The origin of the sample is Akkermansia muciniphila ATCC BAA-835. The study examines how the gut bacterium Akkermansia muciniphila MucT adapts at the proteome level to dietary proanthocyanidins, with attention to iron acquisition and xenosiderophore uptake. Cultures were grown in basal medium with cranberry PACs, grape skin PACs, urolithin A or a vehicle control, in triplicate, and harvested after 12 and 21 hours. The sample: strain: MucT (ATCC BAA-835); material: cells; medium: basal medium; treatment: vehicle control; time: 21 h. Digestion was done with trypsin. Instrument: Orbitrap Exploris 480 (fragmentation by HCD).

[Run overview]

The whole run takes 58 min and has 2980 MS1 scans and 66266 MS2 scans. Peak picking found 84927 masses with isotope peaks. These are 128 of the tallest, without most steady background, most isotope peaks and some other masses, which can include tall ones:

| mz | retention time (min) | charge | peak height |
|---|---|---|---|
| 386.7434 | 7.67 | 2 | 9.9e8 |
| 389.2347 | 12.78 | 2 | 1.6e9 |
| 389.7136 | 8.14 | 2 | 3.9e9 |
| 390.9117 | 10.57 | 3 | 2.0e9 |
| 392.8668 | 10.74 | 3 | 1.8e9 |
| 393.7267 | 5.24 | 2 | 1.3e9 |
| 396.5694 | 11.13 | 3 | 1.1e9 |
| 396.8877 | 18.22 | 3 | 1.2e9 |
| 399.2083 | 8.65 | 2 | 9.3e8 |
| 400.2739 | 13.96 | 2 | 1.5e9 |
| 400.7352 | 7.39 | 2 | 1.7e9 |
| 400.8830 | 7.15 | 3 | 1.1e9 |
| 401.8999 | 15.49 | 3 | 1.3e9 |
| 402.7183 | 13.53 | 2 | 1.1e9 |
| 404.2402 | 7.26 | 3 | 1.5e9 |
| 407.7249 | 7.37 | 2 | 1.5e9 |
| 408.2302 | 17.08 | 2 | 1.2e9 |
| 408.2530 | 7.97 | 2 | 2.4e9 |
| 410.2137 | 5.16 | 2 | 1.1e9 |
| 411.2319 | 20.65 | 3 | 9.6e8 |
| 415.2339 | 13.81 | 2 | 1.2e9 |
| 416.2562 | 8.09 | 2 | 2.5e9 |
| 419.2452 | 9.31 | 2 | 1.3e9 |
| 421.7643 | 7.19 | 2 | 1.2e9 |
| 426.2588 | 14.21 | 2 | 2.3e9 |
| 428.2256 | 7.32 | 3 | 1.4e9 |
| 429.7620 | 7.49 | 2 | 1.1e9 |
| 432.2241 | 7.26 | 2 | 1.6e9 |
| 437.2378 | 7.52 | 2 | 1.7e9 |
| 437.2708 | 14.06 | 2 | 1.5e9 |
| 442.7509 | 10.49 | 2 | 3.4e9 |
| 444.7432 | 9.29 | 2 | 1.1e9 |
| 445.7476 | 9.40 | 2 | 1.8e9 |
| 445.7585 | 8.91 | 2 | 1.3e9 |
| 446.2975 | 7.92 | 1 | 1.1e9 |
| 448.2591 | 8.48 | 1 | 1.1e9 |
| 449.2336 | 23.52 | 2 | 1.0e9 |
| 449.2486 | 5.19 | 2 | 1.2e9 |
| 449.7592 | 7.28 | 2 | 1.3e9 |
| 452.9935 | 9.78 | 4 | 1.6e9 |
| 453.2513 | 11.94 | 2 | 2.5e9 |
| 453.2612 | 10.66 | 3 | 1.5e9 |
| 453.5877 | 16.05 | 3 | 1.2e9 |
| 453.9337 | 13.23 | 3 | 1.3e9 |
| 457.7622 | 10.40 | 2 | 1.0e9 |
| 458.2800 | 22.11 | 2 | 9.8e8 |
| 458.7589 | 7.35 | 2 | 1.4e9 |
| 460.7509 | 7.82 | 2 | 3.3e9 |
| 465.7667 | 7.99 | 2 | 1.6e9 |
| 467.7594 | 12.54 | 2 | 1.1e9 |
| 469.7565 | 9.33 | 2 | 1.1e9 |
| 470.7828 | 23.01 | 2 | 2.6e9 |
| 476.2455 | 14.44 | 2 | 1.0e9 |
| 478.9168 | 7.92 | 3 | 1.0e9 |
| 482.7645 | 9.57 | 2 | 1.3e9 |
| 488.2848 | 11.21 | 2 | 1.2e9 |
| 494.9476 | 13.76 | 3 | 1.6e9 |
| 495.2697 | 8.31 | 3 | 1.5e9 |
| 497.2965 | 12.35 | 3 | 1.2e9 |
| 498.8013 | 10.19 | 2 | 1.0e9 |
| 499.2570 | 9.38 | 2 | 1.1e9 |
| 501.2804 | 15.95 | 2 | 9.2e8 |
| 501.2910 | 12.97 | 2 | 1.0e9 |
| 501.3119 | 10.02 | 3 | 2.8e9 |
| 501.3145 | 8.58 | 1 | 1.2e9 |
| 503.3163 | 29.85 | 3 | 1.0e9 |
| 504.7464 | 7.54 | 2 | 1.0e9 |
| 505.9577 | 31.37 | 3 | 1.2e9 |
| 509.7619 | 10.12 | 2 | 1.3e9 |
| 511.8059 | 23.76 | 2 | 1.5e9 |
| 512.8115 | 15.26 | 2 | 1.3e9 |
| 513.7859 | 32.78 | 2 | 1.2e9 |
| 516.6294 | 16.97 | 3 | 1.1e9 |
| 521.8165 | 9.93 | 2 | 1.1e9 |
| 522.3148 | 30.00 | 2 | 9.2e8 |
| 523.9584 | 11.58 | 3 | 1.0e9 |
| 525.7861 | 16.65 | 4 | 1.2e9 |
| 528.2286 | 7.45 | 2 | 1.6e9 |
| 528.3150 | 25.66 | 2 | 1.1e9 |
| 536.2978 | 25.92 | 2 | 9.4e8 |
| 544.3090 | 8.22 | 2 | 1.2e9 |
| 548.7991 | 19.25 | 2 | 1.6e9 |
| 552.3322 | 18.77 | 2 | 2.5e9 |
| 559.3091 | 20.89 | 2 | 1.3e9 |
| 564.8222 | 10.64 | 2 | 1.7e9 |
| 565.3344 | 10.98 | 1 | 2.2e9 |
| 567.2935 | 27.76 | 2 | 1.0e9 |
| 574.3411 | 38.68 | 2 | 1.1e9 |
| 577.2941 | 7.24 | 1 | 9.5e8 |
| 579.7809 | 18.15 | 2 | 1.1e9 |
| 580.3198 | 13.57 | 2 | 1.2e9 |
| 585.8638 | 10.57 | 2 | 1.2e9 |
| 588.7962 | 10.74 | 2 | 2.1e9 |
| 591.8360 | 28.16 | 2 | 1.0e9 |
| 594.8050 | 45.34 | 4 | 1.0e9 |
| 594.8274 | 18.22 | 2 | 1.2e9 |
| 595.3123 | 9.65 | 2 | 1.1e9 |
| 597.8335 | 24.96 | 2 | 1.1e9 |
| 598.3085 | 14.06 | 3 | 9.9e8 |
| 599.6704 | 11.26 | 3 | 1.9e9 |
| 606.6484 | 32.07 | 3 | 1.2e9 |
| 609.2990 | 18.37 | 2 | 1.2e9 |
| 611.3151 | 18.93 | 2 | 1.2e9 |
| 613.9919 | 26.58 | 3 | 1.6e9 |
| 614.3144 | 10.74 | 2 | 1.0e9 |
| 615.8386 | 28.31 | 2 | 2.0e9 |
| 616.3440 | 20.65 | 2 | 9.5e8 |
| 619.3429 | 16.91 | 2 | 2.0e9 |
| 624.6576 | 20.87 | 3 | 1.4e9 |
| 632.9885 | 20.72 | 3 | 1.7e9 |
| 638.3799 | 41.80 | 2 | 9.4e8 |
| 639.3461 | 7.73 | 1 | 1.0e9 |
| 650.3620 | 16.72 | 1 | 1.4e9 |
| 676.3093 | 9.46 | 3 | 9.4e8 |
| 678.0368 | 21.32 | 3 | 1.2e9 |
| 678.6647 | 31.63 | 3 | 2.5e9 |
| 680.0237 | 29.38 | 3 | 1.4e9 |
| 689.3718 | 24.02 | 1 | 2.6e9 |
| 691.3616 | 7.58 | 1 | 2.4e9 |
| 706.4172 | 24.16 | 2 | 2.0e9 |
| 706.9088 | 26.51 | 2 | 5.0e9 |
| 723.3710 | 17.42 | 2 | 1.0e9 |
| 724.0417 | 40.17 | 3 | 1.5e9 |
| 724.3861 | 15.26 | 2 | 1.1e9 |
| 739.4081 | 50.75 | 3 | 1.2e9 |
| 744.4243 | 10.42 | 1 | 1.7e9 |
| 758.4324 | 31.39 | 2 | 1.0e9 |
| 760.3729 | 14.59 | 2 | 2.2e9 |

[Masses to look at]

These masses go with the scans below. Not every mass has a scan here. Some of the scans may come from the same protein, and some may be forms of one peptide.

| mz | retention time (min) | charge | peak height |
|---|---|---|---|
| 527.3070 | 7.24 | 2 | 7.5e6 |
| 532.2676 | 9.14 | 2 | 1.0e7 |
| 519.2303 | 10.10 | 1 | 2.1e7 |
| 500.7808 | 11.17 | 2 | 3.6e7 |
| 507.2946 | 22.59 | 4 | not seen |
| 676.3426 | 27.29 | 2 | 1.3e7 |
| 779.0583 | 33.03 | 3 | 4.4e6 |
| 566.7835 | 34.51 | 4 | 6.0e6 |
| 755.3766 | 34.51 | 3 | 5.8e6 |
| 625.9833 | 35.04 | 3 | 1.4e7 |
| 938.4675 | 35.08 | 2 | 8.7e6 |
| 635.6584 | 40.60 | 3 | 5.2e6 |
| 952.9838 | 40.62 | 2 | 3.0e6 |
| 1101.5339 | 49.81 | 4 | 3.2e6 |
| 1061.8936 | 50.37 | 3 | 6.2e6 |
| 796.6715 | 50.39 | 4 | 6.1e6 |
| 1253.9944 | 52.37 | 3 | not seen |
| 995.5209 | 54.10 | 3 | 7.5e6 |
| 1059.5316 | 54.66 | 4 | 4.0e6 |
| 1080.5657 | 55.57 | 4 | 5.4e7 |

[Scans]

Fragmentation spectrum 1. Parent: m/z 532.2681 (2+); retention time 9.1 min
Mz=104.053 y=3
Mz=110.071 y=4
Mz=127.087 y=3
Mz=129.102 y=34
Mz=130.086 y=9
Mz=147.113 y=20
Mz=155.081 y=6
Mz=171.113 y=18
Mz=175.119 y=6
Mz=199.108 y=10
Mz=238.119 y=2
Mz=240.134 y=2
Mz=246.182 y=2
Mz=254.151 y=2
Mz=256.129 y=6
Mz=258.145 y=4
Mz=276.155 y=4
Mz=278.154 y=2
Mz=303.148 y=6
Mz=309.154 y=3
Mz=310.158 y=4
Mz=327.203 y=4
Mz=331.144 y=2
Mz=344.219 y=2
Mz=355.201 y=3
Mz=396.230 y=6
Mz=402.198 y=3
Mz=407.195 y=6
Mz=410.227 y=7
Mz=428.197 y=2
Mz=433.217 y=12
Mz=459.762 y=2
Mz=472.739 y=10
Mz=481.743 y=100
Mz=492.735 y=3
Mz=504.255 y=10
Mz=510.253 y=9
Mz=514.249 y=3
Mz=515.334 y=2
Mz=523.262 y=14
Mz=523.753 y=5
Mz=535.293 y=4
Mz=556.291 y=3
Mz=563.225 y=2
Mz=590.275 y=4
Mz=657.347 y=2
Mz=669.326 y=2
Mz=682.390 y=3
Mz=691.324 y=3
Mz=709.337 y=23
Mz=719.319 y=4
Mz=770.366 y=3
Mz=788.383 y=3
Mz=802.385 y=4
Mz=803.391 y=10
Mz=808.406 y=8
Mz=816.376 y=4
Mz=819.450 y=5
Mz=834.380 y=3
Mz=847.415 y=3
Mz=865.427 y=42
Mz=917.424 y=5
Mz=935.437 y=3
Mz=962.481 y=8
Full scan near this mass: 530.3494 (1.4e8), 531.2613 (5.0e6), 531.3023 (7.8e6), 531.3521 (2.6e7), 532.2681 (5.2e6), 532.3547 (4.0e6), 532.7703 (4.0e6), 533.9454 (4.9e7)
Proposed peptide: TPGVC(pam)KMEK (probable, 90%)
From: Uncharacterized protein (Amuc_1599, B2ULN2)
Matched peaks: 147.113 is y1, 276.155 is y2, 407.195 is y3, 535.293 is y4, 709.337 is y5, 808.406 is y6, 865.427 is y7, 433.217 is y7(2+), 962.481 is y8, 481.743 is y8(2+), 199.108 is b2, 256.129 is b3, 355.201 is b4, 788.383 is b7, 917.424 is b8, 129.102 is y1-H2O, 130.086 is y1-NH3, 258.145 is y2-H2O, 691.324 is y5-H2O, 847.415 is y7-H2O, 472.739 is y8-H2O(2+), 238.119 is b3-H2O, 770.366 is b7-H2O, 171.113 is a2, 327.203 is a4, 523.262 is precursor-H2O(2+), 523.753 is precursor-NH3(2+), 127.087 is PG-CO internal, 155.081 is PG internal, 254.151 is PGV internal, 303.148 is C(pam)K internal, 331.144 is GVC(pam) internal, 428.197 is PGVC(pam) internal, 556.291 is PGVC(pam)K internal, 104.053 is imm(M)

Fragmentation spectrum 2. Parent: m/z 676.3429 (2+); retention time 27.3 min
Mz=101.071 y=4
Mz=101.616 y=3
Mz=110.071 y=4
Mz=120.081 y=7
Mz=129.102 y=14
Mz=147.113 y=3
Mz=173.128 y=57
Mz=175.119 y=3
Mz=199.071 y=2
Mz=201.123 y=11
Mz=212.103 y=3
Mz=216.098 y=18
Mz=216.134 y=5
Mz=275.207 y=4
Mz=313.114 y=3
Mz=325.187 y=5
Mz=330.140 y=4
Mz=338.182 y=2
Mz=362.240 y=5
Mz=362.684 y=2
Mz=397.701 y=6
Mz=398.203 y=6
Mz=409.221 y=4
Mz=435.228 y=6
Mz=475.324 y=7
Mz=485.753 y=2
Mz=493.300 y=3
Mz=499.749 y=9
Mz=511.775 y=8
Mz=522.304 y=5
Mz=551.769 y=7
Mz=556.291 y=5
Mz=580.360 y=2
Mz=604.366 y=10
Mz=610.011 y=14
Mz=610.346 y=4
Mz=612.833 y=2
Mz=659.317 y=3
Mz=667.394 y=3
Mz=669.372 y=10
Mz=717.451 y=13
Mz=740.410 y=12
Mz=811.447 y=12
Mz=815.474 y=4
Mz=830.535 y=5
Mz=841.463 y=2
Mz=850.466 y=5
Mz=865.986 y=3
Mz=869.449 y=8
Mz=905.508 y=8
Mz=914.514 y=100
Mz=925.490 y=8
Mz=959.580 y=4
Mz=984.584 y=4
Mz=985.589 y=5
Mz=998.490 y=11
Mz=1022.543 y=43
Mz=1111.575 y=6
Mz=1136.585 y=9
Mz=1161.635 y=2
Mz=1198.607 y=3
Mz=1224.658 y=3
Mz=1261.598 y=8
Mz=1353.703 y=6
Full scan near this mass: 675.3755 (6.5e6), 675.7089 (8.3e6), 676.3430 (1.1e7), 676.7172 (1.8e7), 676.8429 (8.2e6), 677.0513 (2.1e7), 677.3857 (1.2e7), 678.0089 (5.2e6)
Proposed peptide: TNNPNAAFLAYR (secure, 99%)
From: Uncharacterized protein (Amuc_1599, B2ULN2)
Matched peaks: 175.119 is y1, 338.182 is y2, 409.221 is y3, 522.304 is y4, 669.372 is y5, 740.410 is y6, 811.447 is y7, 925.490 is y8, 1022.543 is y9, 511.775 is y9(2+), 1136.585 is y10, 216.098 is b2, 330.140 is b3, 199.071 is b2-NH3, 313.114 is b3-NH3, 120.081 is imm(F)
Likely also present: TVPVRNLSSDELLELSKK, 3+, precursor 676.72. Ions: 147.113 is y1, 201.123 is b2, 275.207 is y2, 362.240 is y3, 475.324 is y4, 604.366 is y5, 667.394 is b6, 717.451 is y6, 830.535 is y7, 959.580 is y8, 1161.635 is y10, 1198.607 is b11

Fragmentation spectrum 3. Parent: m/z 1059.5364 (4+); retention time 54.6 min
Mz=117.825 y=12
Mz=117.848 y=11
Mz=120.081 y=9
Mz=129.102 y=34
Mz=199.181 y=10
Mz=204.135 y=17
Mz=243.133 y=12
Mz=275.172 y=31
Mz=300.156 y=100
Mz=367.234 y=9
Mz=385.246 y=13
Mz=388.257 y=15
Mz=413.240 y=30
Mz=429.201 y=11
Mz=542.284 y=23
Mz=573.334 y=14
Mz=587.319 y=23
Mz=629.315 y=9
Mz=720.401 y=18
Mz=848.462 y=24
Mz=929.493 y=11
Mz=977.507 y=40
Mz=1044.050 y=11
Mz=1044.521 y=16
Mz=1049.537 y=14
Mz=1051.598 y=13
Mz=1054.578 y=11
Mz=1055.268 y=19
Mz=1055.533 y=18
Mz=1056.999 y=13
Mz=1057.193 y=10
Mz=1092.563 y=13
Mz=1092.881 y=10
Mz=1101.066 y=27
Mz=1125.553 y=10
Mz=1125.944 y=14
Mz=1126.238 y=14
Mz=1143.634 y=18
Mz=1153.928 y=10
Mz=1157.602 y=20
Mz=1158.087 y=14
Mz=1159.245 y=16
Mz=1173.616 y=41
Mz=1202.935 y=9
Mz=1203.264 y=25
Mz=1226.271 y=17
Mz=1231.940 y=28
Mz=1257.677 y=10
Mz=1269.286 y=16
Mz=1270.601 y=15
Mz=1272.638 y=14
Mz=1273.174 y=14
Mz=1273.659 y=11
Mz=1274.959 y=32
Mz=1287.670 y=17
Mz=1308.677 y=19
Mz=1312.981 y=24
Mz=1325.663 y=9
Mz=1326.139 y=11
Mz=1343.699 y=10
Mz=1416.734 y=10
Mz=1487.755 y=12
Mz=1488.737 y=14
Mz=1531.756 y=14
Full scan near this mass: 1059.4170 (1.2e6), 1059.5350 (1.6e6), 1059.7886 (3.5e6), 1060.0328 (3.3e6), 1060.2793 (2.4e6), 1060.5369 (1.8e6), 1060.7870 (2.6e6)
Proposed peptide: ADLLESMTVESMNKAATELNTELQKAENPVEQFNAIAGK (probable, 90%)
From: Uncharacterized protein (Amuc_1599, B2ULN2)
Matched peaks: 204.135 is y2, 275.172 is y3, 388.257 is y4, 573.334 is y6, 720.401 is y7, 848.462 is y8, 977.507 is y9, 1173.616 is y11, 587.319 is y11(2+), 1287.670 is y12, 1416.734 is y13, 1487.755 is y14, 1044.050 is y19(2+), 1101.066 is y20(2+), 1157.602 is y21(2+), 1272.638 is y23(2+), 1343.699 is y25(2+), 1049.537 is y29(3+), 1092.563 is y30(3+), 1159.245 is y32(3+), 1202.935 is y33(3+), 1231.940 is y34(3+), 1274.959 is y35(3+), 300.156 is b3, 413.240 is b4, 542.284 is b5, 629.315 is b6, 1125.553 is b21(2+), 1531.756 is b28(2+), 129.102 is y1-H2O, 385.246 is a4, 1055.268 is precursor-NH3(4+), 243.133 is LE internal, 120.081 is imm(F), 1203.264 is y33(3+) M+1

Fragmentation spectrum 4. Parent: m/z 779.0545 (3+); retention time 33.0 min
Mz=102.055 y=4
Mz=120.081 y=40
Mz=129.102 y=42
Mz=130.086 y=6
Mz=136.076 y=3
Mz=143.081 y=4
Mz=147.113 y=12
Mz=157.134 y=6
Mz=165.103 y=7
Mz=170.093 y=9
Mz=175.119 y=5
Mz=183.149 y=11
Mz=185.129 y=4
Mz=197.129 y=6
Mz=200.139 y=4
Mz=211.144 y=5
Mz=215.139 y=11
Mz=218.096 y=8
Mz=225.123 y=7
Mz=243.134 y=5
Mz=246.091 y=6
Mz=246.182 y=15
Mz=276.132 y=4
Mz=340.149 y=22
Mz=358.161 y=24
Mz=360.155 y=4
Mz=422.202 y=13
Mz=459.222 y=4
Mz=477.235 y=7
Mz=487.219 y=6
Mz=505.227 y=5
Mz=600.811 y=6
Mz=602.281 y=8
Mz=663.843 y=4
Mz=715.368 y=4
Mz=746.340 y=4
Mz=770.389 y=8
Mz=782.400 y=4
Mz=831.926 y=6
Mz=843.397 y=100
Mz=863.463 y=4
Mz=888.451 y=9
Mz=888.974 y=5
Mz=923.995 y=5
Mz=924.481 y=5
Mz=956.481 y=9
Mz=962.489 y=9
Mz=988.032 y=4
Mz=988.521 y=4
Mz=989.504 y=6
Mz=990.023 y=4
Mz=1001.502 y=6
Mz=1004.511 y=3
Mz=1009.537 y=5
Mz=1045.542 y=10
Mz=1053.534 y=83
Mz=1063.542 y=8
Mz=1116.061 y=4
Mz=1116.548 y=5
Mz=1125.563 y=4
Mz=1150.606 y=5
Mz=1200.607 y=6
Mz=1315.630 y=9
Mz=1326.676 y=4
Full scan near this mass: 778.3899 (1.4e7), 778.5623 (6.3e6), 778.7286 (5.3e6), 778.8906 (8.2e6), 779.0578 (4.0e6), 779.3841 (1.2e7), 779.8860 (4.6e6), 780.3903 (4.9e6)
Proposed peptide: NMDQAISEALAKTPGVC(pam)KMEK (outside chance, 35%); or anything else (favoured, 65%)
From: Uncharacterized protein (Amuc_1599, B2ULN2), if the peptide is right
Matched peaks: 147.113 is y1, 962.489 is y8, 1063.542 is y9, 831.926 is y15(2+), 923.995 is y17(2+), 988.032 is y18(2+), 1045.542 is y19(2+), 246.091 is b2, 129.102 is y1-H2O, 130.086 is y1-NH3, 715.368 is y13-NH3(2+), 956.481 is b18-NH3(2+), 218.096 is a2, 102.055 is imm(E)

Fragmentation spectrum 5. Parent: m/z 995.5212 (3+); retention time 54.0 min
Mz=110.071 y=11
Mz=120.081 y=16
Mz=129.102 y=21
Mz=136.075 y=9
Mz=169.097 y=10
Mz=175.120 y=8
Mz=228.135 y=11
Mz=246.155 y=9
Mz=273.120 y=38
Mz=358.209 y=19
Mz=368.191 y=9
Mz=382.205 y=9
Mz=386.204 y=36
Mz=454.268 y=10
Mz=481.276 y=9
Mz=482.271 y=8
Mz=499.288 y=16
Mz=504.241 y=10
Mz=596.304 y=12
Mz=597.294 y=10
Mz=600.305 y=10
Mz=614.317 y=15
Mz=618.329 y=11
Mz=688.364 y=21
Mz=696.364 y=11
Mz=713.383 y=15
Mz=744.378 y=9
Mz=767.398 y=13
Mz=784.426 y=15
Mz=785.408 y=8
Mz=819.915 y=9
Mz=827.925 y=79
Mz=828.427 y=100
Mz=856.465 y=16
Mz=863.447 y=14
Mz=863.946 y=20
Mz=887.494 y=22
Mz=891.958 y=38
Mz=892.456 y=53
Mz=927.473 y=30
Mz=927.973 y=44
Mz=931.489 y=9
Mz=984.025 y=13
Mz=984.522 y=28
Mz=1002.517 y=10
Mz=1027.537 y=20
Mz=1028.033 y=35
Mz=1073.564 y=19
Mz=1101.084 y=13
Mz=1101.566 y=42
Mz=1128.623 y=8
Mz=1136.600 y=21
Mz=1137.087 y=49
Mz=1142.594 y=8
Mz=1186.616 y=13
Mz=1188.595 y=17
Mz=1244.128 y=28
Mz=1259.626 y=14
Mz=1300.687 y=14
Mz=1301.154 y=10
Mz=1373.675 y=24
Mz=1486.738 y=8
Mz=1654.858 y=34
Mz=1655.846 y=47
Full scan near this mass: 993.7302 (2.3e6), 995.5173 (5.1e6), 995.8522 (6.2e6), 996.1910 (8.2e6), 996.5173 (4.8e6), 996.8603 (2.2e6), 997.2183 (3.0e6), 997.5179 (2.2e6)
Proposed peptide: SANLLDVAFSLAGAPALNADADAKAIEEAR (secure, 99%)
From: Uncharacterized protein (Amuc_1599, B2ULN2)
Matched peaks: 175.120 is y1, 246.155 is y2, 504.241 is y4, 688.364 is y6, 887.494 is y8, 1002.517 is y9, 1073.564 is y10, 1188.595 is y11, 1259.626 is y12, 1373.675 is y13, 1486.738 is y14, 1654.858 is y16, 827.925 is y16(2+), 863.447 is y17(2+), 891.958 is y18(2+), 927.473 is y19(2+), 984.025 is y20(2+), 1027.537 is y21(2+), 1101.084 is y22(2+), 1136.600 is y23(2+), 273.120 is b3, 386.204 is b4, 499.288 is b5, 614.317 is b6, 713.383 is b7, 784.426 is b8, 931.489 is b9, 600.305 is y5-NH3, 984.522 is y9-H2O, 368.191 is b4-H2O, 481.276 is b5-H2O, 482.271 is b5-NH3, 596.304 is b6-H2O, 597.294 is b6-NH3, 696.364 is b7-NH3, 767.398 is b8-NH3, 358.209 is a4, 169.097 is AP internal, 228.135 is NL internal, 120.081 is imm(F), 828.427 is y16(2+) M+1, 863.946 is y17(2+) M+1, 892.456 is y18(2+) M+1, 927.973 is y19(2+) M+1, 1028.033 is y21(2+) M+1

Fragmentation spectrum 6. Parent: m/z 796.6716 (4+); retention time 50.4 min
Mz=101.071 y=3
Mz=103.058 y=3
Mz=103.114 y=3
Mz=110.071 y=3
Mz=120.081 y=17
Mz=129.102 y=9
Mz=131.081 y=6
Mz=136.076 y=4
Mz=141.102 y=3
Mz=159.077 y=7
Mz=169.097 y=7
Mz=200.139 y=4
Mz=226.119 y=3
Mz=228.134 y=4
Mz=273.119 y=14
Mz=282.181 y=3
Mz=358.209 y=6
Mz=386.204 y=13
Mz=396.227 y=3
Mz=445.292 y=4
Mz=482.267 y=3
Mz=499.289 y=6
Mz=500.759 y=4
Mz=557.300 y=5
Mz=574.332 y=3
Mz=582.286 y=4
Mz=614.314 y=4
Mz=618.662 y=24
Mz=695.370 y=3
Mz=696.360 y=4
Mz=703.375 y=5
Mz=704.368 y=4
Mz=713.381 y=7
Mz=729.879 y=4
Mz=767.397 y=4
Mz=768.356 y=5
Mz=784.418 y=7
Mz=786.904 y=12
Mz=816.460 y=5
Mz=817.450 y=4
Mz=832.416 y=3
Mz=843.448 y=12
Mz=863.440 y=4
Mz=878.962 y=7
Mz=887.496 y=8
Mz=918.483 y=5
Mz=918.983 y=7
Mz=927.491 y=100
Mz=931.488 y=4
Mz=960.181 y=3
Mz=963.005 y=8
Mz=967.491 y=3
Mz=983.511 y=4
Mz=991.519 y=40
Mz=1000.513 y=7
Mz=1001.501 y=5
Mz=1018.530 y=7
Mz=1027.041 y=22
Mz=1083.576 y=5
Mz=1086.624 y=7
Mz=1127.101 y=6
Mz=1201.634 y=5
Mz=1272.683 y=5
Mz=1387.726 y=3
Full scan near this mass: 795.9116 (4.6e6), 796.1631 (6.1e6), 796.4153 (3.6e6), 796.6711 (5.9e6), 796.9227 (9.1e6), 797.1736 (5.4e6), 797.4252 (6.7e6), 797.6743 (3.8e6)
Compared with scan 5, the neutral mass is about 199.12 Da heavier. Shared peaks include that scan's b3, b4, b5, b6, b7, b8 and b9. Moved by the same mass: scan 5's y6 to 887.496 (y8 here), y8 to 1086.624 (y10 here), y9 to 1201.634 (y11 here), y10 to 1272.683 (y12 here), y11 to 1387.726 (y13 here).
Proposed peptide: SANLLDVAFSLAGAPALNADADAKAIEEARAK (secure, 99%)
From: Uncharacterized protein (Amuc_1599, B2ULN2)
Matched peaks: 445.292 is y4, 574.332 is y5, 703.375 is y6, 816.460 is y7, 887.496 is y8, 1086.624 is y10, 1201.634 is y11, 1272.683 is y12, 1387.726 is y13, 729.879 is y14(2+), 786.904 is y15(2+), 843.448 is y16(2+), 878.962 is y17(2+), 927.491 is y18(2+), 618.662 is y18(3+), 963.005 is y19(2+), 991.519 is y20(2+), 1027.041 is y21(2+), 1083.576 is y22(2+), 1127.101 is y23(2+), 159.077 is b2, 273.119 is b3, 386.204 is b4, 499.289 is b5, 614.314 is b6, 713.381 is b7, 784.418 is b8, 931.488 is b9, 1018.530 is b10, 129.102 is y1-H2O, 200.139 is y2-H2O, 557.300 is y5-NH3, 918.483 is y18-H2O(2+), 918.983 is y18-NH3(2+), 482.267 is b5-NH3, 695.370 is b7-H2O, 696.360 is b7-NH3, 767.397 is b8-NH3, 1000.513 is b10-H2O, 1001.501 is b10-NH3, 131.081 is a2, 358.209 is a4, 141.102 is AP-CO internal, 169.097 is AP internal, 226.119 is GAP internal, 228.134 is NL internal, 282.181 is PAL internal, 396.227 is PALN internal, 582.286 is PALNAD internal, 120.081 is imm(F)

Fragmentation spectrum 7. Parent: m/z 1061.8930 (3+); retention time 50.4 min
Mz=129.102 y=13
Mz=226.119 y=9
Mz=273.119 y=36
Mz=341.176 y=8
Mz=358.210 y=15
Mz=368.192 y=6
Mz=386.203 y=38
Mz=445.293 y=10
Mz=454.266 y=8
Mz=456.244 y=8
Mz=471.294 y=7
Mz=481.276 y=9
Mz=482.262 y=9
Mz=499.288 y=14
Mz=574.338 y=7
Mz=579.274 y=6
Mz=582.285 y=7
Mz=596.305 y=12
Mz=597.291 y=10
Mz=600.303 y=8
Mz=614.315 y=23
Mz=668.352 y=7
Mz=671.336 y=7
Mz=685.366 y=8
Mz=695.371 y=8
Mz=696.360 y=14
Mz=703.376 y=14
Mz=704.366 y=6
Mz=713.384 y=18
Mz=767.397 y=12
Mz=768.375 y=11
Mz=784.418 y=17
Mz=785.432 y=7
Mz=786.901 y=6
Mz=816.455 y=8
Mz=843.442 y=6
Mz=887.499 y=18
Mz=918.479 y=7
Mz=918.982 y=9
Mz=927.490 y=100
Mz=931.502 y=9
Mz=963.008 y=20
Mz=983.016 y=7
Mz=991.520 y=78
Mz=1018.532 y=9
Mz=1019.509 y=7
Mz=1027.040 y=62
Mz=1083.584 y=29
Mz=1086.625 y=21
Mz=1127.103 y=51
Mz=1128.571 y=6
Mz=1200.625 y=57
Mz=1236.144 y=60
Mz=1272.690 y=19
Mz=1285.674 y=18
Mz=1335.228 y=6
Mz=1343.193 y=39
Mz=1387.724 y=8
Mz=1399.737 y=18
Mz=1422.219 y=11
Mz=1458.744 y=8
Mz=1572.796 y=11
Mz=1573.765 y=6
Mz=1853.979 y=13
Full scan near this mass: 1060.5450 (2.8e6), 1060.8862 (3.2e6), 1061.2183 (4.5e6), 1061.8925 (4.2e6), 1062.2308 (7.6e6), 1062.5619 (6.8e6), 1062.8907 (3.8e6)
Same neutral mass as scan 6, at another charge and at about the same time. The peaks in common include that scan's y15(2+), y16(2+), y18(2+), y19(2+), y20(2+), y21(2+), y22(2+) and y23(2+).
Proposed peptide: SANLLDVAFSLAGAPALNADADAKAIEEARAK (secure, 99%)
From: Uncharacterized protein (Amuc_1599, B2ULN2)
Matched peaks: 445.293 is y4, 574.338 is y5, 703.376 is y6, 816.455 is y7, 887.499 is y8, 1086.625 is y10, 1272.690 is y12, 1387.724 is y13, 1458.744 is y14, 1572.796 is y15, 786.901 is y15(2+), 843.442 is y16(2+), 1853.979 is y18, 927.490 is y18(2+), 963.008 is y19(2+), 991.520 is y20(2+), 1027.040 is y21(2+), 1083.584 is y22(2+), 1127.103 is y23(2+), 1200.625 is y24(2+), 1236.144 is y25(2+), 1285.674 is y26(2+), 1343.193 is y27(2+), 1399.737 is y28(2+), 273.119 is b3, 386.203 is b4, 499.288 is b5, 614.315 is b6, 713.384 is b7, 784.418 is b8, 931.502 is b9, 1018.532 is b10, 129.102 is y1-H2O, 685.366 is y6-H2O, 918.479 is y18-H2O(2+), 918.982 is y18-NH3(2+), 983.016 is y20-NH3(2+), 368.192 is b4-H2O, 481.276 is b5-H2O, 482.262 is b5-NH3, 596.305 is b6-H2O, 597.291 is b6-NH3, 695.371 is b7-H2O, 696.360 is b7-NH3, 767.397 is b8-NH3, 358.210 is a4, 471.294 is a5, 226.119 is GAP internal, 456.244 is NLLD internal, 582.285 is PALNAD internal

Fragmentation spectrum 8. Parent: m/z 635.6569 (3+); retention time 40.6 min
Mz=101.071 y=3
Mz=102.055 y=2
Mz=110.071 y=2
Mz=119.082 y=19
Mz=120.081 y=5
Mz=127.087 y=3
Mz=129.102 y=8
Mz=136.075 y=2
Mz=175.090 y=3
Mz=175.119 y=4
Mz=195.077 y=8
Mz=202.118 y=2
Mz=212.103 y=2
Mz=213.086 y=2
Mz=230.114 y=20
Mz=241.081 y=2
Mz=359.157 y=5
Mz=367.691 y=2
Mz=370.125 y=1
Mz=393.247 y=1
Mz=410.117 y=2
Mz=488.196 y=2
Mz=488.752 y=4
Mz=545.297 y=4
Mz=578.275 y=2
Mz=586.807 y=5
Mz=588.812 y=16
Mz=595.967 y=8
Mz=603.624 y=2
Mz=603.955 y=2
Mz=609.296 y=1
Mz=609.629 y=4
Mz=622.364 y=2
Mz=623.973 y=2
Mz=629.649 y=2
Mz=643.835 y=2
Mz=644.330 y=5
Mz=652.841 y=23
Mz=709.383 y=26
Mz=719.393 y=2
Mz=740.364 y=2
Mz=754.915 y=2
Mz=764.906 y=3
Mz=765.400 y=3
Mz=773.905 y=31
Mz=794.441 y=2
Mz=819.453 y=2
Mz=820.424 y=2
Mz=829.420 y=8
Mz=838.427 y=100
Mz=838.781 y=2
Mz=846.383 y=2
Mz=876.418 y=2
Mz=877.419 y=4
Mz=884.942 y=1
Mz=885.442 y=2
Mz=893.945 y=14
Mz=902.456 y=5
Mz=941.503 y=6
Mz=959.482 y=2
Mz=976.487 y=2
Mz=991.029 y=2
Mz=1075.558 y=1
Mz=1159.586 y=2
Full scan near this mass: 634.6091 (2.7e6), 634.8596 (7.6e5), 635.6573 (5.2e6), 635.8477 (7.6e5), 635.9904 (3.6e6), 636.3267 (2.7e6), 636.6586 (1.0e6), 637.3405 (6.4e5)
Proposed peptide: TQEELQSLLERAMNSR (secure, 99%)
From: Uncharacterized protein (Amuc_1599, B2ULN2)
Matched peaks: 175.119 is y1, 578.275 is y5, 367.691 is y6(2+), 488.752 is y8(2+), 545.297 is y9(2+), 588.812 is y10(2+), 652.841 is y11(2+), 709.383 is y12(2+), 773.905 is y13(2+), 838.427 is y14(2+), 902.456 is y15(2+), 230.114 is b2, 359.157 is b3, 488.196 is b4, 846.383 is y7-NH3, 959.482 is y8-NH3, 1159.586 is y10-NH3, 643.835 is y11-H2O(2+), 644.330 is y11-NH3(2+), 764.906 is y13-H2O(2+), 829.420 is y14-H2O(2+), 893.945 is y15-NH3(2+), 212.103 is b2-H2O, 213.086 is b2-NH3, 202.118 is a2, 629.649 is precursor-H2O(3+), 101.071 is imm(Q), 102.055 is imm(E)

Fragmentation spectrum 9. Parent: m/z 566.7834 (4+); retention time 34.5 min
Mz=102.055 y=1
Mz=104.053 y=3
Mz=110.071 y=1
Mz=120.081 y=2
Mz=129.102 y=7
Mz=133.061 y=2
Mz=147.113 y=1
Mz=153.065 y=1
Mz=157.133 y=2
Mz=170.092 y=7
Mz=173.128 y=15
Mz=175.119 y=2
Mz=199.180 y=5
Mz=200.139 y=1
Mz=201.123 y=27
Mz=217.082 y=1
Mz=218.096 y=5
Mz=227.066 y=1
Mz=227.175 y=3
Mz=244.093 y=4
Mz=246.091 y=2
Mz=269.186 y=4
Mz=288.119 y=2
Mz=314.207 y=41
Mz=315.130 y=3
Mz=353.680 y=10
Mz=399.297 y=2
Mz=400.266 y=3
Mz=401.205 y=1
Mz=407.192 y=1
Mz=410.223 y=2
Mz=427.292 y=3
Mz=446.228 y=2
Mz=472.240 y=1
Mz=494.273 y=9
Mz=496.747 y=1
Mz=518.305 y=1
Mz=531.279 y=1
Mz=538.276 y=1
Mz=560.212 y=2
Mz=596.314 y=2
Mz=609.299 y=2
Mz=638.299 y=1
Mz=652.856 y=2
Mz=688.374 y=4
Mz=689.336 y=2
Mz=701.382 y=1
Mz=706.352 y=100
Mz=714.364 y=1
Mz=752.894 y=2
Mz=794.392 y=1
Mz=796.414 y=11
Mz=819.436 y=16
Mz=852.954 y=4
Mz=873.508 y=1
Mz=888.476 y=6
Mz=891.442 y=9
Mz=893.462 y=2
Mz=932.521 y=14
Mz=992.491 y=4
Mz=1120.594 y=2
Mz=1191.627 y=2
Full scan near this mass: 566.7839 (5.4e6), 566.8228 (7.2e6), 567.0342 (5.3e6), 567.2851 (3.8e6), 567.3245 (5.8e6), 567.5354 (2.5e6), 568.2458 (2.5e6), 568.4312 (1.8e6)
Proposed peptide: NMDQAISEALAKTPGVCKMEK (secure, 99%)
From: Uncharacterized protein (Amuc_1599, B2ULN2)
Matched peaks: 147.113 is y1, 407.192 is y3, 638.299 is y5, 794.392 is y7, 891.442 is y8, 446.228 is y8(2+), 992.491 is y9, 496.747 is y9(2+), 1120.594 is y10, 1191.627 is y11, 596.314 is y11(2+), 652.856 is y12(2+), 688.374 is y13(2+), 752.894 is y14(2+), 796.414 is y15(2+), 531.279 is y15(3+), 852.954 is y16(2+), 888.476 is y17(2+), 246.091 is b2, 560.212 is b5, 129.102 is y1-H2O, 218.096 is a2, 102.055 is imm(E), 104.053 is imm(M)
Likely also present: SLLIPDTFAR, 2+, precursor 566.82. Ions: 175.119 is y1, 201.123 is b2, 314.207 is b3, 427.292 is b4, 494.273 is y4, 609.299 is y5, 706.352 is y6, 819.436 is y7, 932.521 is y8

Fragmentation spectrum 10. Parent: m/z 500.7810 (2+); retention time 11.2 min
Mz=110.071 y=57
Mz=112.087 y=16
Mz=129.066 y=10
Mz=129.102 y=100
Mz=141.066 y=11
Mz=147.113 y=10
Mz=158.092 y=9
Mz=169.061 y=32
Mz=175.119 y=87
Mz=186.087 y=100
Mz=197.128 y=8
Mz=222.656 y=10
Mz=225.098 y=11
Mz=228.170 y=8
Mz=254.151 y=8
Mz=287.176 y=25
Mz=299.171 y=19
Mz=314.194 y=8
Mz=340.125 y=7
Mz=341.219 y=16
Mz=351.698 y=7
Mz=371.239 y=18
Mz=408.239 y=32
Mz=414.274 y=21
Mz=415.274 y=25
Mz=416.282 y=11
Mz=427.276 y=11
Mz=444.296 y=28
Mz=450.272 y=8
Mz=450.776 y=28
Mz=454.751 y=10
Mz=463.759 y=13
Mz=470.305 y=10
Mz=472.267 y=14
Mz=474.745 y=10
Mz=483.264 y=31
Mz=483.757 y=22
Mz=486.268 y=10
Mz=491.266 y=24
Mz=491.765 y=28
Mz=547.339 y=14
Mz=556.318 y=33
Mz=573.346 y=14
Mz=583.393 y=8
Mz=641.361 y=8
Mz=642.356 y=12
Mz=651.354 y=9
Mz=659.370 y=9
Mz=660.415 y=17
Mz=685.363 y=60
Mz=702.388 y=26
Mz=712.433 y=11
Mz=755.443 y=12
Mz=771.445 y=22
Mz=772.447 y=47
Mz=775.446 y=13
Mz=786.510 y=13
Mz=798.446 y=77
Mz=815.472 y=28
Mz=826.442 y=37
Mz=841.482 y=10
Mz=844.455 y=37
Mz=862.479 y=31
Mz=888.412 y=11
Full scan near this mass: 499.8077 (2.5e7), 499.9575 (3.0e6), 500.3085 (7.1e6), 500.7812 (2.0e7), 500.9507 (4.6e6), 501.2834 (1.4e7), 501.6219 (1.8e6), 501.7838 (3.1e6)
Proposed peptide: GQLEEIRR (secure, 99%)
From: Uncharacterized protein (Amuc_0399, B2UNC6)
Matched peaks: 175.119 is y1, 573.346 is y4, 287.176 is y4(2+), 702.388 is y5, 351.698 is y5(2+), 815.472 is y6, 408.239 is y6(2+), 472.267 is y7(2+), 186.087 is b2, 299.171 is b3, 826.442 is b7, 314.194 is y2-NH3, 427.276 is y3-NH3, 556.318 is y4-NH3, 685.363 is y5-NH3, 798.446 is y6-NH3, 463.759 is y7-NH3(2+), 169.061 is b2-NH3, 158.092 is a2, 112.087 is imm(R-NH3)

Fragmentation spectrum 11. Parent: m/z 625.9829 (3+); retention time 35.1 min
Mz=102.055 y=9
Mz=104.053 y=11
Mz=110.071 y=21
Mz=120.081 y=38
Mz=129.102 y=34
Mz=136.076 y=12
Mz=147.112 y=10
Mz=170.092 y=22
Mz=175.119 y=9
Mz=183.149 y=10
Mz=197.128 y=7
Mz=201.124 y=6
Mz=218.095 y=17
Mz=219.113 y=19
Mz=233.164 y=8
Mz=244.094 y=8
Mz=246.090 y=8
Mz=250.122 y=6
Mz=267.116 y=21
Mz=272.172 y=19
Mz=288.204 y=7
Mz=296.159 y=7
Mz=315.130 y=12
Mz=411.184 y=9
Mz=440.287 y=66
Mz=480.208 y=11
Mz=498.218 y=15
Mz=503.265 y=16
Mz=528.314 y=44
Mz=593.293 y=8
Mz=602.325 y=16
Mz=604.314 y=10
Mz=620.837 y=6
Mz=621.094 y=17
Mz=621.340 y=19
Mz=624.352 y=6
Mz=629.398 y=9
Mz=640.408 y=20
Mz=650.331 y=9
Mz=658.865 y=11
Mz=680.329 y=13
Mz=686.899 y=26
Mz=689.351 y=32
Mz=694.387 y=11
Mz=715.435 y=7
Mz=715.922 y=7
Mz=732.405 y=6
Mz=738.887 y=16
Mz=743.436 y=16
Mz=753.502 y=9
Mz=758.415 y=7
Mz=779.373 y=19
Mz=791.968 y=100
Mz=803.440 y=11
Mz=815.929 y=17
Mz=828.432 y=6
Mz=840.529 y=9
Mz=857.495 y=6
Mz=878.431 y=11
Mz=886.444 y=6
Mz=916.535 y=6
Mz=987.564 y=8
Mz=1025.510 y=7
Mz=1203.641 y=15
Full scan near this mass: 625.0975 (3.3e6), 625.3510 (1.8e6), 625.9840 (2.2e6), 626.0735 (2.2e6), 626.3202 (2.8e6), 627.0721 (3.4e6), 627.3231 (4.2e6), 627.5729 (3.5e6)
Compared with scan 9, the neutral mass is about 388.18 Da lighter. Shared peaks include scan 9's b2 and y1. Shifted by that mass: that scan's y5 to 250.122 (y2 here), y8 to 503.265 (y5 here), y9 to 604.314 (y6 here), y10 to 732.405 (y7 here), y11 to 803.440 (y8 here).
Proposed peptide: NMDQAISEALAKTPGVCK (secure, 99%)
From: Uncharacterized protein (Amuc_1599, B2ULN2)
Matched peaks: 147.112 is y1, 250.122 is y2, 503.265 is y5, 604.314 is y6, 732.405 is y7, 803.440 is y8, 916.535 is y9, 987.564 is y10, 1203.641 is y12, 602.325 is y12(2+), 658.865 is y13(2+), 694.387 is y14(2+), 758.415 is y15(2+), 815.929 is y16(2+), 246.090 is b2, 129.102 is y1-H2O, 218.095 is a2, 102.055 is imm(E), 104.053 is imm(M)

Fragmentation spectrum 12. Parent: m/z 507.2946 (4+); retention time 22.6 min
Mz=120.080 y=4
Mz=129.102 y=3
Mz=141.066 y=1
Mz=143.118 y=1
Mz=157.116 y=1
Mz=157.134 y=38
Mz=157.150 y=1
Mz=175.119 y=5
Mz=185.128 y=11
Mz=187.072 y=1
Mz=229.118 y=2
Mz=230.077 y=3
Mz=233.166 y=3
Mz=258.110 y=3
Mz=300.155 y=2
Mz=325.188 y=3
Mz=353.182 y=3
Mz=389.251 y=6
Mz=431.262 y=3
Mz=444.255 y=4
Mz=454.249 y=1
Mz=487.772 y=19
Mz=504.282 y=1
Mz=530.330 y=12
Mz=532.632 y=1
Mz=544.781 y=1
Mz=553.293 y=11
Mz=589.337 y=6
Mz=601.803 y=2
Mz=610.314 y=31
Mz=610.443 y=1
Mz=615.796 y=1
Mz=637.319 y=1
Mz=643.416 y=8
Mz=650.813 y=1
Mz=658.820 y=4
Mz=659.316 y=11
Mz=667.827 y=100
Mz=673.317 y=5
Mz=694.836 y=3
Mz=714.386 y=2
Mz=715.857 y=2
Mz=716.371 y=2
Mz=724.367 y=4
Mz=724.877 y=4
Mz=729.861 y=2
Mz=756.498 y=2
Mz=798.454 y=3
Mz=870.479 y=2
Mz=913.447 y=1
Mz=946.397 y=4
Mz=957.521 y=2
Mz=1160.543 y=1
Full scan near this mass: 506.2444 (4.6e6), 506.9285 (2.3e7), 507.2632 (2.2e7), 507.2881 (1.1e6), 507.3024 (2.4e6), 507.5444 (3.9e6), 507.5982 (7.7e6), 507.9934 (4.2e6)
Proposed peptide: none found
Part of the spectrum fits: EGALIVANVK, 2+, precursor 507.30. Ions: 187.072 is b2, 258.110 is b3, 431.262 is y4, 530.330 is y5, 643.416 is y6, 756.498 is y7

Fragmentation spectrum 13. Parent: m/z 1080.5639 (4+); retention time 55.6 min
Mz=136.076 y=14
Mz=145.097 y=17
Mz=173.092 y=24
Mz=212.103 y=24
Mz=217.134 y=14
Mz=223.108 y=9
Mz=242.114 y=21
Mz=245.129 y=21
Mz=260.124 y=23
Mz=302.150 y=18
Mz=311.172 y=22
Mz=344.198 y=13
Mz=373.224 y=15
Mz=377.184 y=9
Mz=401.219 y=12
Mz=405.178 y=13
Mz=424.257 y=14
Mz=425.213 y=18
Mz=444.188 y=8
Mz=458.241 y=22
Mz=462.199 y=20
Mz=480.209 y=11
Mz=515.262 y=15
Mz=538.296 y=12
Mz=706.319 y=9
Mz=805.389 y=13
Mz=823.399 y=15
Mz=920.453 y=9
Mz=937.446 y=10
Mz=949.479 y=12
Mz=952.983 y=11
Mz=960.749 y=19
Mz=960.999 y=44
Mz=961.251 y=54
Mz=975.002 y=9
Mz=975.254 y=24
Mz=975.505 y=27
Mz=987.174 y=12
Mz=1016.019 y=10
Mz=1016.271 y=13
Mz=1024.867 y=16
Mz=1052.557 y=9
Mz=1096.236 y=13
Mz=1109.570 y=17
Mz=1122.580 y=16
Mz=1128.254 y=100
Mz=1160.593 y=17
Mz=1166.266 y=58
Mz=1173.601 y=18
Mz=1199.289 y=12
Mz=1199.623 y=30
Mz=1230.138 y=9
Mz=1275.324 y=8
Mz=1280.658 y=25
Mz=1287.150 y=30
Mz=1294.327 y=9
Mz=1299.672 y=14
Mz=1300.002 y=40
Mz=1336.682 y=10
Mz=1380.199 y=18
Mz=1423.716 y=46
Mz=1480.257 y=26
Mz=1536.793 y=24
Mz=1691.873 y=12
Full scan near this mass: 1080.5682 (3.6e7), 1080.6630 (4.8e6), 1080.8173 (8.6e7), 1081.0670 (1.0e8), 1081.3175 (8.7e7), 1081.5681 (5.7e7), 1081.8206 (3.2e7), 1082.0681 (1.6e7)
Proposed peptide: TASYGPFVNPNVLLSSVNLQNAKTQEELQSLLERAMNSR (probable, 90%)
From: Uncharacterized protein (Amuc_1599, B2ULN2)
Matched peaks: 952.983 is y16(2+), 1052.557 is y18(2+), 1109.570 is y19(2+), 1173.601 is y20(2+), 1230.138 is y21(2+), 1287.150 is y22(2+), 1336.682 is y23(2+), 1380.199 is y24(2+), 920.453 is y24(3+), 1423.716 is y25(2+), 949.479 is y25(3+), 1480.257 is y26(2+), 987.174 is y26(3+), 1536.793 is y27(2+), 1024.867 is y27(3+), 1691.873 is y30(2+), 1128.254 is y30(3+), 1166.266 is y31(3+), 1199.289 is y32(3+), 1280.658 is y34(3+), 1299.672 is y35(3+), 173.092 is b2, 260.124 is b3, 480.209 is b5, 823.399 is b8, 937.446 is b9, 245.129 is y2-NH3, 242.114 is b3-H2O, 405.178 is b4-H2O, 462.199 is b5-H2O, 706.319 is b7-H2O, 805.389 is b8-H2O, 1199.623 is b23-NH3(2+), 145.097 is a2, 212.103 is NP internal, 302.150 is GPF internal, 311.172 is VNP internal, 425.213 is VNPN internal, 136.076 is imm(Y), 1300.002 is y35(3+) M+1

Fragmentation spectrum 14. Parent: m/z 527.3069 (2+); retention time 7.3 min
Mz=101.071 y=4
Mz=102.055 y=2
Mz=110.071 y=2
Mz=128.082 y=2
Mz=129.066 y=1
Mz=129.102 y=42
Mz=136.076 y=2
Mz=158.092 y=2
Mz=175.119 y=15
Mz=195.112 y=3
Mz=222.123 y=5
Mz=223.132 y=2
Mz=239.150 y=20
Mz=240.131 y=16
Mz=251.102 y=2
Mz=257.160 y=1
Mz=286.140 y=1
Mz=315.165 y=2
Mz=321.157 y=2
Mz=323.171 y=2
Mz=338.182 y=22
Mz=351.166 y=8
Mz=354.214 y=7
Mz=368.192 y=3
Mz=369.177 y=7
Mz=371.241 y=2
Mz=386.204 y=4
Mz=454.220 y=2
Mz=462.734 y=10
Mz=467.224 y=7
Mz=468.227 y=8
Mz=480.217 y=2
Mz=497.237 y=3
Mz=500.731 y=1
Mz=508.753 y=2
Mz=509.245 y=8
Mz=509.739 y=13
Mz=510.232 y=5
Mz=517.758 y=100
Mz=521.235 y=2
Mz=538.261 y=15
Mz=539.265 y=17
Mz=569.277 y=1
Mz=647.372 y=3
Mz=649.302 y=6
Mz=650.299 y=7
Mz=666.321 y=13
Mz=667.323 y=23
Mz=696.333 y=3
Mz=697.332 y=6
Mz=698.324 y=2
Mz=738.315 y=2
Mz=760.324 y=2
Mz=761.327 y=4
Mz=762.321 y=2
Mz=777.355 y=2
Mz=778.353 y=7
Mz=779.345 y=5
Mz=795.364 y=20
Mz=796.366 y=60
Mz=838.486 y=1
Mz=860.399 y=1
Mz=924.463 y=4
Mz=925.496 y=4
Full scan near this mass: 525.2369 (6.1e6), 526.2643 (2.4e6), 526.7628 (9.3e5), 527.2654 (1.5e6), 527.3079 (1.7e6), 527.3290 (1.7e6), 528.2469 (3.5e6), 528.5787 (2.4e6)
Proposed peptide: KSYTAVTRK (probable, 90%)
From: Uncharacterized protein (Amuc_1599, B2ULN2)
Matched peaks: 838.486 is y7, 925.496 is y8, 129.102 is y1-H2O, 136.076 is imm(Y)
Likely also present: QKEQAEYR, 2+, precursor 526.26. Ions: 175.119 is y1, 257.160 is b2, 338.182 is y2, 386.204 is b3, 467.224 is y3, 538.261 is y4, 666.321 is y5, 795.364 is y6

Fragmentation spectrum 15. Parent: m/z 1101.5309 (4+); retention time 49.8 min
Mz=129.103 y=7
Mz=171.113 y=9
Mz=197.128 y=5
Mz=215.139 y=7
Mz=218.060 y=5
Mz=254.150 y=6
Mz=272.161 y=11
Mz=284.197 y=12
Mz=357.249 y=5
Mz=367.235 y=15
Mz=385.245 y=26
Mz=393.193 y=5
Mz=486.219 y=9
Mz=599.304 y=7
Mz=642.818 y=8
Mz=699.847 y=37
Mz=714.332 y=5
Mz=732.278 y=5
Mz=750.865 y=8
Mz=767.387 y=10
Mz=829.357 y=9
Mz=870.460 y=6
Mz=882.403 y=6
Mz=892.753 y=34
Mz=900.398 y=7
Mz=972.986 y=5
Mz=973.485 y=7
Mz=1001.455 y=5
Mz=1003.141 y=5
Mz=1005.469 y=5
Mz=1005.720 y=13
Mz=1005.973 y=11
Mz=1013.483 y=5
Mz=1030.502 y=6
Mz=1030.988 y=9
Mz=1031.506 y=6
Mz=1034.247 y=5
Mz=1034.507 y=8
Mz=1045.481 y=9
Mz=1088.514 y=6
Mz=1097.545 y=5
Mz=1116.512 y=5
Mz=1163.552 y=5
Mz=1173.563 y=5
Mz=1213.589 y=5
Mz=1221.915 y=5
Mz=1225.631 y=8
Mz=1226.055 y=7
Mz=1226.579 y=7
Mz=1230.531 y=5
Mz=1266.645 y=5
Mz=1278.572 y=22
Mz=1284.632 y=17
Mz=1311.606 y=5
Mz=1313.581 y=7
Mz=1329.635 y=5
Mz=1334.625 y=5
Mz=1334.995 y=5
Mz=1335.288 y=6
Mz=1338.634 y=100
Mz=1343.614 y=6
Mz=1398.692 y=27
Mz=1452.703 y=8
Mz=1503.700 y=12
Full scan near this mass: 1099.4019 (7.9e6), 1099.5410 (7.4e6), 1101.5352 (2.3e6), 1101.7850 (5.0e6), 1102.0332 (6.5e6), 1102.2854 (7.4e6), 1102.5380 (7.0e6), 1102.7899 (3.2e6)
Proposed peptide: LGLTPSTAEIDDAICNIPEFQDDKGVFDPQKYDNFISMR (probable, 90%)
From: Uncharacterized protein (Amuc_1599, B2ULN2)
Matched peaks: 393.193 is y3, 767.387 is y6, 1045.481 is y8, 1173.563 is y9, 1398.692 is y11, 699.847 is y11(2+), 972.986 is y16(2+), 1030.502 is y17(2+), 1338.634 is y22(2+), 892.753 is y22(3+), 1503.700 is y25(2+), 171.113 is b2, 284.197 is b3, 385.245 is b4, 870.460 is b9, 1213.589 is b12, 1284.632 is b13, 1329.635 is y22-H2O(2+), 367.235 is b4-H2O, 357.249 is a4, 197.128 is LT-H2O internal, 215.139 is LT internal, 218.060 is CN internal, 254.150 is GLT-H2O internal, 272.161 is GLT internal, 486.219 is PSTAE internal, 599.304 is PSTAEI internal, 973.485 is y16(2+) M+1

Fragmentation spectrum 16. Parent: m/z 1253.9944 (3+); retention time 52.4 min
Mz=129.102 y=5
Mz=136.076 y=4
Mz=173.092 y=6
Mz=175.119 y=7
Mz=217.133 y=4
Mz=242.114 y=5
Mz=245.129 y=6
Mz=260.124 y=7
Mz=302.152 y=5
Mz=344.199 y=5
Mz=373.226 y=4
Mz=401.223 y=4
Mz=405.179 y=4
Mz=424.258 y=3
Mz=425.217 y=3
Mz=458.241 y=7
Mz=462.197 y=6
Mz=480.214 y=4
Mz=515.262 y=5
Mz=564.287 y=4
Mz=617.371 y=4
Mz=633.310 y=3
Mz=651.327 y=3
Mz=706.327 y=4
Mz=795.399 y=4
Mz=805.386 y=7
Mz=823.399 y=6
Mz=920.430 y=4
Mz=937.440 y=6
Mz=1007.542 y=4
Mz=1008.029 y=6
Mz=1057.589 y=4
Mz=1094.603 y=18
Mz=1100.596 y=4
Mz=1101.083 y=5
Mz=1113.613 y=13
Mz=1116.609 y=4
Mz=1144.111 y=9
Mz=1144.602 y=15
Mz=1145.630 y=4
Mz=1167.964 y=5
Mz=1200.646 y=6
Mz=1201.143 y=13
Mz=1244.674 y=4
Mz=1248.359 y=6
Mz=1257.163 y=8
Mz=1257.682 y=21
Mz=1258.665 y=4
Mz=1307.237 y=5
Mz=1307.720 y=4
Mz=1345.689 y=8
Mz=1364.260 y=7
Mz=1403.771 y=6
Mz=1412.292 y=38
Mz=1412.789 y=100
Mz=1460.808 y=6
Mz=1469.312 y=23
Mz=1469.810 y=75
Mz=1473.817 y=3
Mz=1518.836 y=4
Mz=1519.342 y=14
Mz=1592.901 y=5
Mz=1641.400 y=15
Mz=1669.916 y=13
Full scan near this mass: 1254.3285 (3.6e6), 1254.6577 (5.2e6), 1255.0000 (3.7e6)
Against scan 13, the neutral mass is about 559.27 Da lighter. Recurring here: scan 13's b2, b3, b5, b8 and b9. Moved by the same mass, divided by the ion's charge: that scan's y26(2+) to 1200.646 (y21(2+) here), y27(2+) to 1257.163 (y22(2+) here).
Proposed peptide: TASYGPFVNPNVLLSSVNLQNAKTQEELQSLLER (secure, 99%)
From: Uncharacterized protein (Amuc_1599, B2ULN2)
Matched peaks: 175.119 is y1, 617.371 is y5, 1116.609 is y9, 1244.674 is y10, 1345.689 is y11, 1473.817 is y12, 1007.542 is y17(2+), 1100.596 is y19(2+), 1144.111 is y20(2+), 1200.646 is y21(2+), 1257.163 is y22(2+), 1412.292 is y25(2+), 1469.312 is y26(2+), 1518.836 is y27(2+), 173.092 is b2, 260.124 is b3, 480.214 is b5, 823.399 is b8, 937.440 is b9, 1258.665 is b24(2+), 1403.771 is y25-NH3(2+), 1460.808 is y26-NH3(2+), 242.114 is b3-H2O, 405.179 is b4-H2O, 462.197 is b5-H2O, 706.327 is b7-H2O, 805.386 is b8-H2O, 920.430 is b9-NH3, 302.152 is GPF internal, 344.199 is PFV internal, 401.223 is GPFV internal, 424.258 is PNVL internal, 425.217 is VNPN internal, 458.241 is PFVN internal, 136.076 is imm(Y), 1201.143 is y21(2+) M+1, 1412.789 is y25(2+) M+1, 1469.810 is y26(2+) M+1, 1519.342 is y27(2+) M+1

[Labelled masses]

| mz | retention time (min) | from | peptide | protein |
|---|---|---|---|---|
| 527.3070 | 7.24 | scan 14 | KSYTAVTRK | Uncharacterized protein (B2ULN2) |
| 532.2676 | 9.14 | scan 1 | TPGVC(pam)KMEK | Uncharacterized protein (B2ULN2) |
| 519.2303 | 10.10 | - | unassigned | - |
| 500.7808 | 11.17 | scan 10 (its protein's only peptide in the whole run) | GQLEEIRR | Uncharacterized protein (B2UNC6) (rests on one peptide) |
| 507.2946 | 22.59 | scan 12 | unassigned | - |
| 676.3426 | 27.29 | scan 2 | TNNPNAAFLAYR | Uncharacterized protein (B2ULN2) |
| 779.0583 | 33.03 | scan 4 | NMDQAISEALAKTPGVC(pam)KMEK (only a guess) | Uncharacterized protein (B2ULN2), if the peptide is right |
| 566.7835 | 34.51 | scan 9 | NMDQAISEALAKTPGVCKMEK | Uncharacterized protein (B2ULN2) |
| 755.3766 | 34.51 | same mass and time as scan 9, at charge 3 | NMDQAISEALAKTPGVCKMEK | Uncharacterized protein (B2ULN2) |
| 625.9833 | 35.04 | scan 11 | NMDQAISEALAKTPGVCK | Uncharacterized protein (B2ULN2) |
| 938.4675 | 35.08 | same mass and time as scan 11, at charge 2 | NMDQAISEALAKTPGVCK | Uncharacterized protein (B2ULN2) |
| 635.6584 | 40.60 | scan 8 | TQEELQSLLERAMNSR | Uncharacterized protein (B2ULN2) |
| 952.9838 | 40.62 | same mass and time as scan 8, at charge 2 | TQEELQSLLERAMNSR | Uncharacterized protein (B2ULN2) |
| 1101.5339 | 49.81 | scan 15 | LGLTPSTAEIDDAICNIPEFQDDKGVFDPQKYDNFISMR | Uncharacterized protein (B2ULN2) |
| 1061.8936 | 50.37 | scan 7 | SANLLDVAFSLAGAPALNADADAKAIEEARAK | Uncharacterized protein (B2ULN2) |
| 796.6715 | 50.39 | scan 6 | SANLLDVAFSLAGAPALNADADAKAIEEARAK | Uncharacterized protein (B2ULN2) |
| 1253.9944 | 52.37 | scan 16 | TASYGPFVNPNVLLSSVNLQNAKTQEELQSLLER | Uncharacterized protein (B2ULN2) |
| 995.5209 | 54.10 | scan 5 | SANLLDVAFSLAGAPALNADADAKAIEEAR | Uncharacterized protein (B2ULN2) |
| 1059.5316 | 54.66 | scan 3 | ADLLESMTVESMNKAATELNTELQKAENPVEQFNAIAGK | Uncharacterized protein (B2ULN2) |
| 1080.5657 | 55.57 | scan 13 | TASYGPFVNPNVLLSSVNLQNAKTQEELQSLLERAMNSR | Uncharacterized protein (B2ULN2) |

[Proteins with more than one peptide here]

- Scans 1, 2, 3, 5, 6, 7, 8, 9, 11, 13, 14, 15 and 16: 12 peptides of Uncharacterized protein (Amuc_1599, B2ULN2). These scans cover residues 97-108, 118-156, 294-323, 342-373, 415-453 and 458-496 of its 591 residues. Scan 4 may belong here too.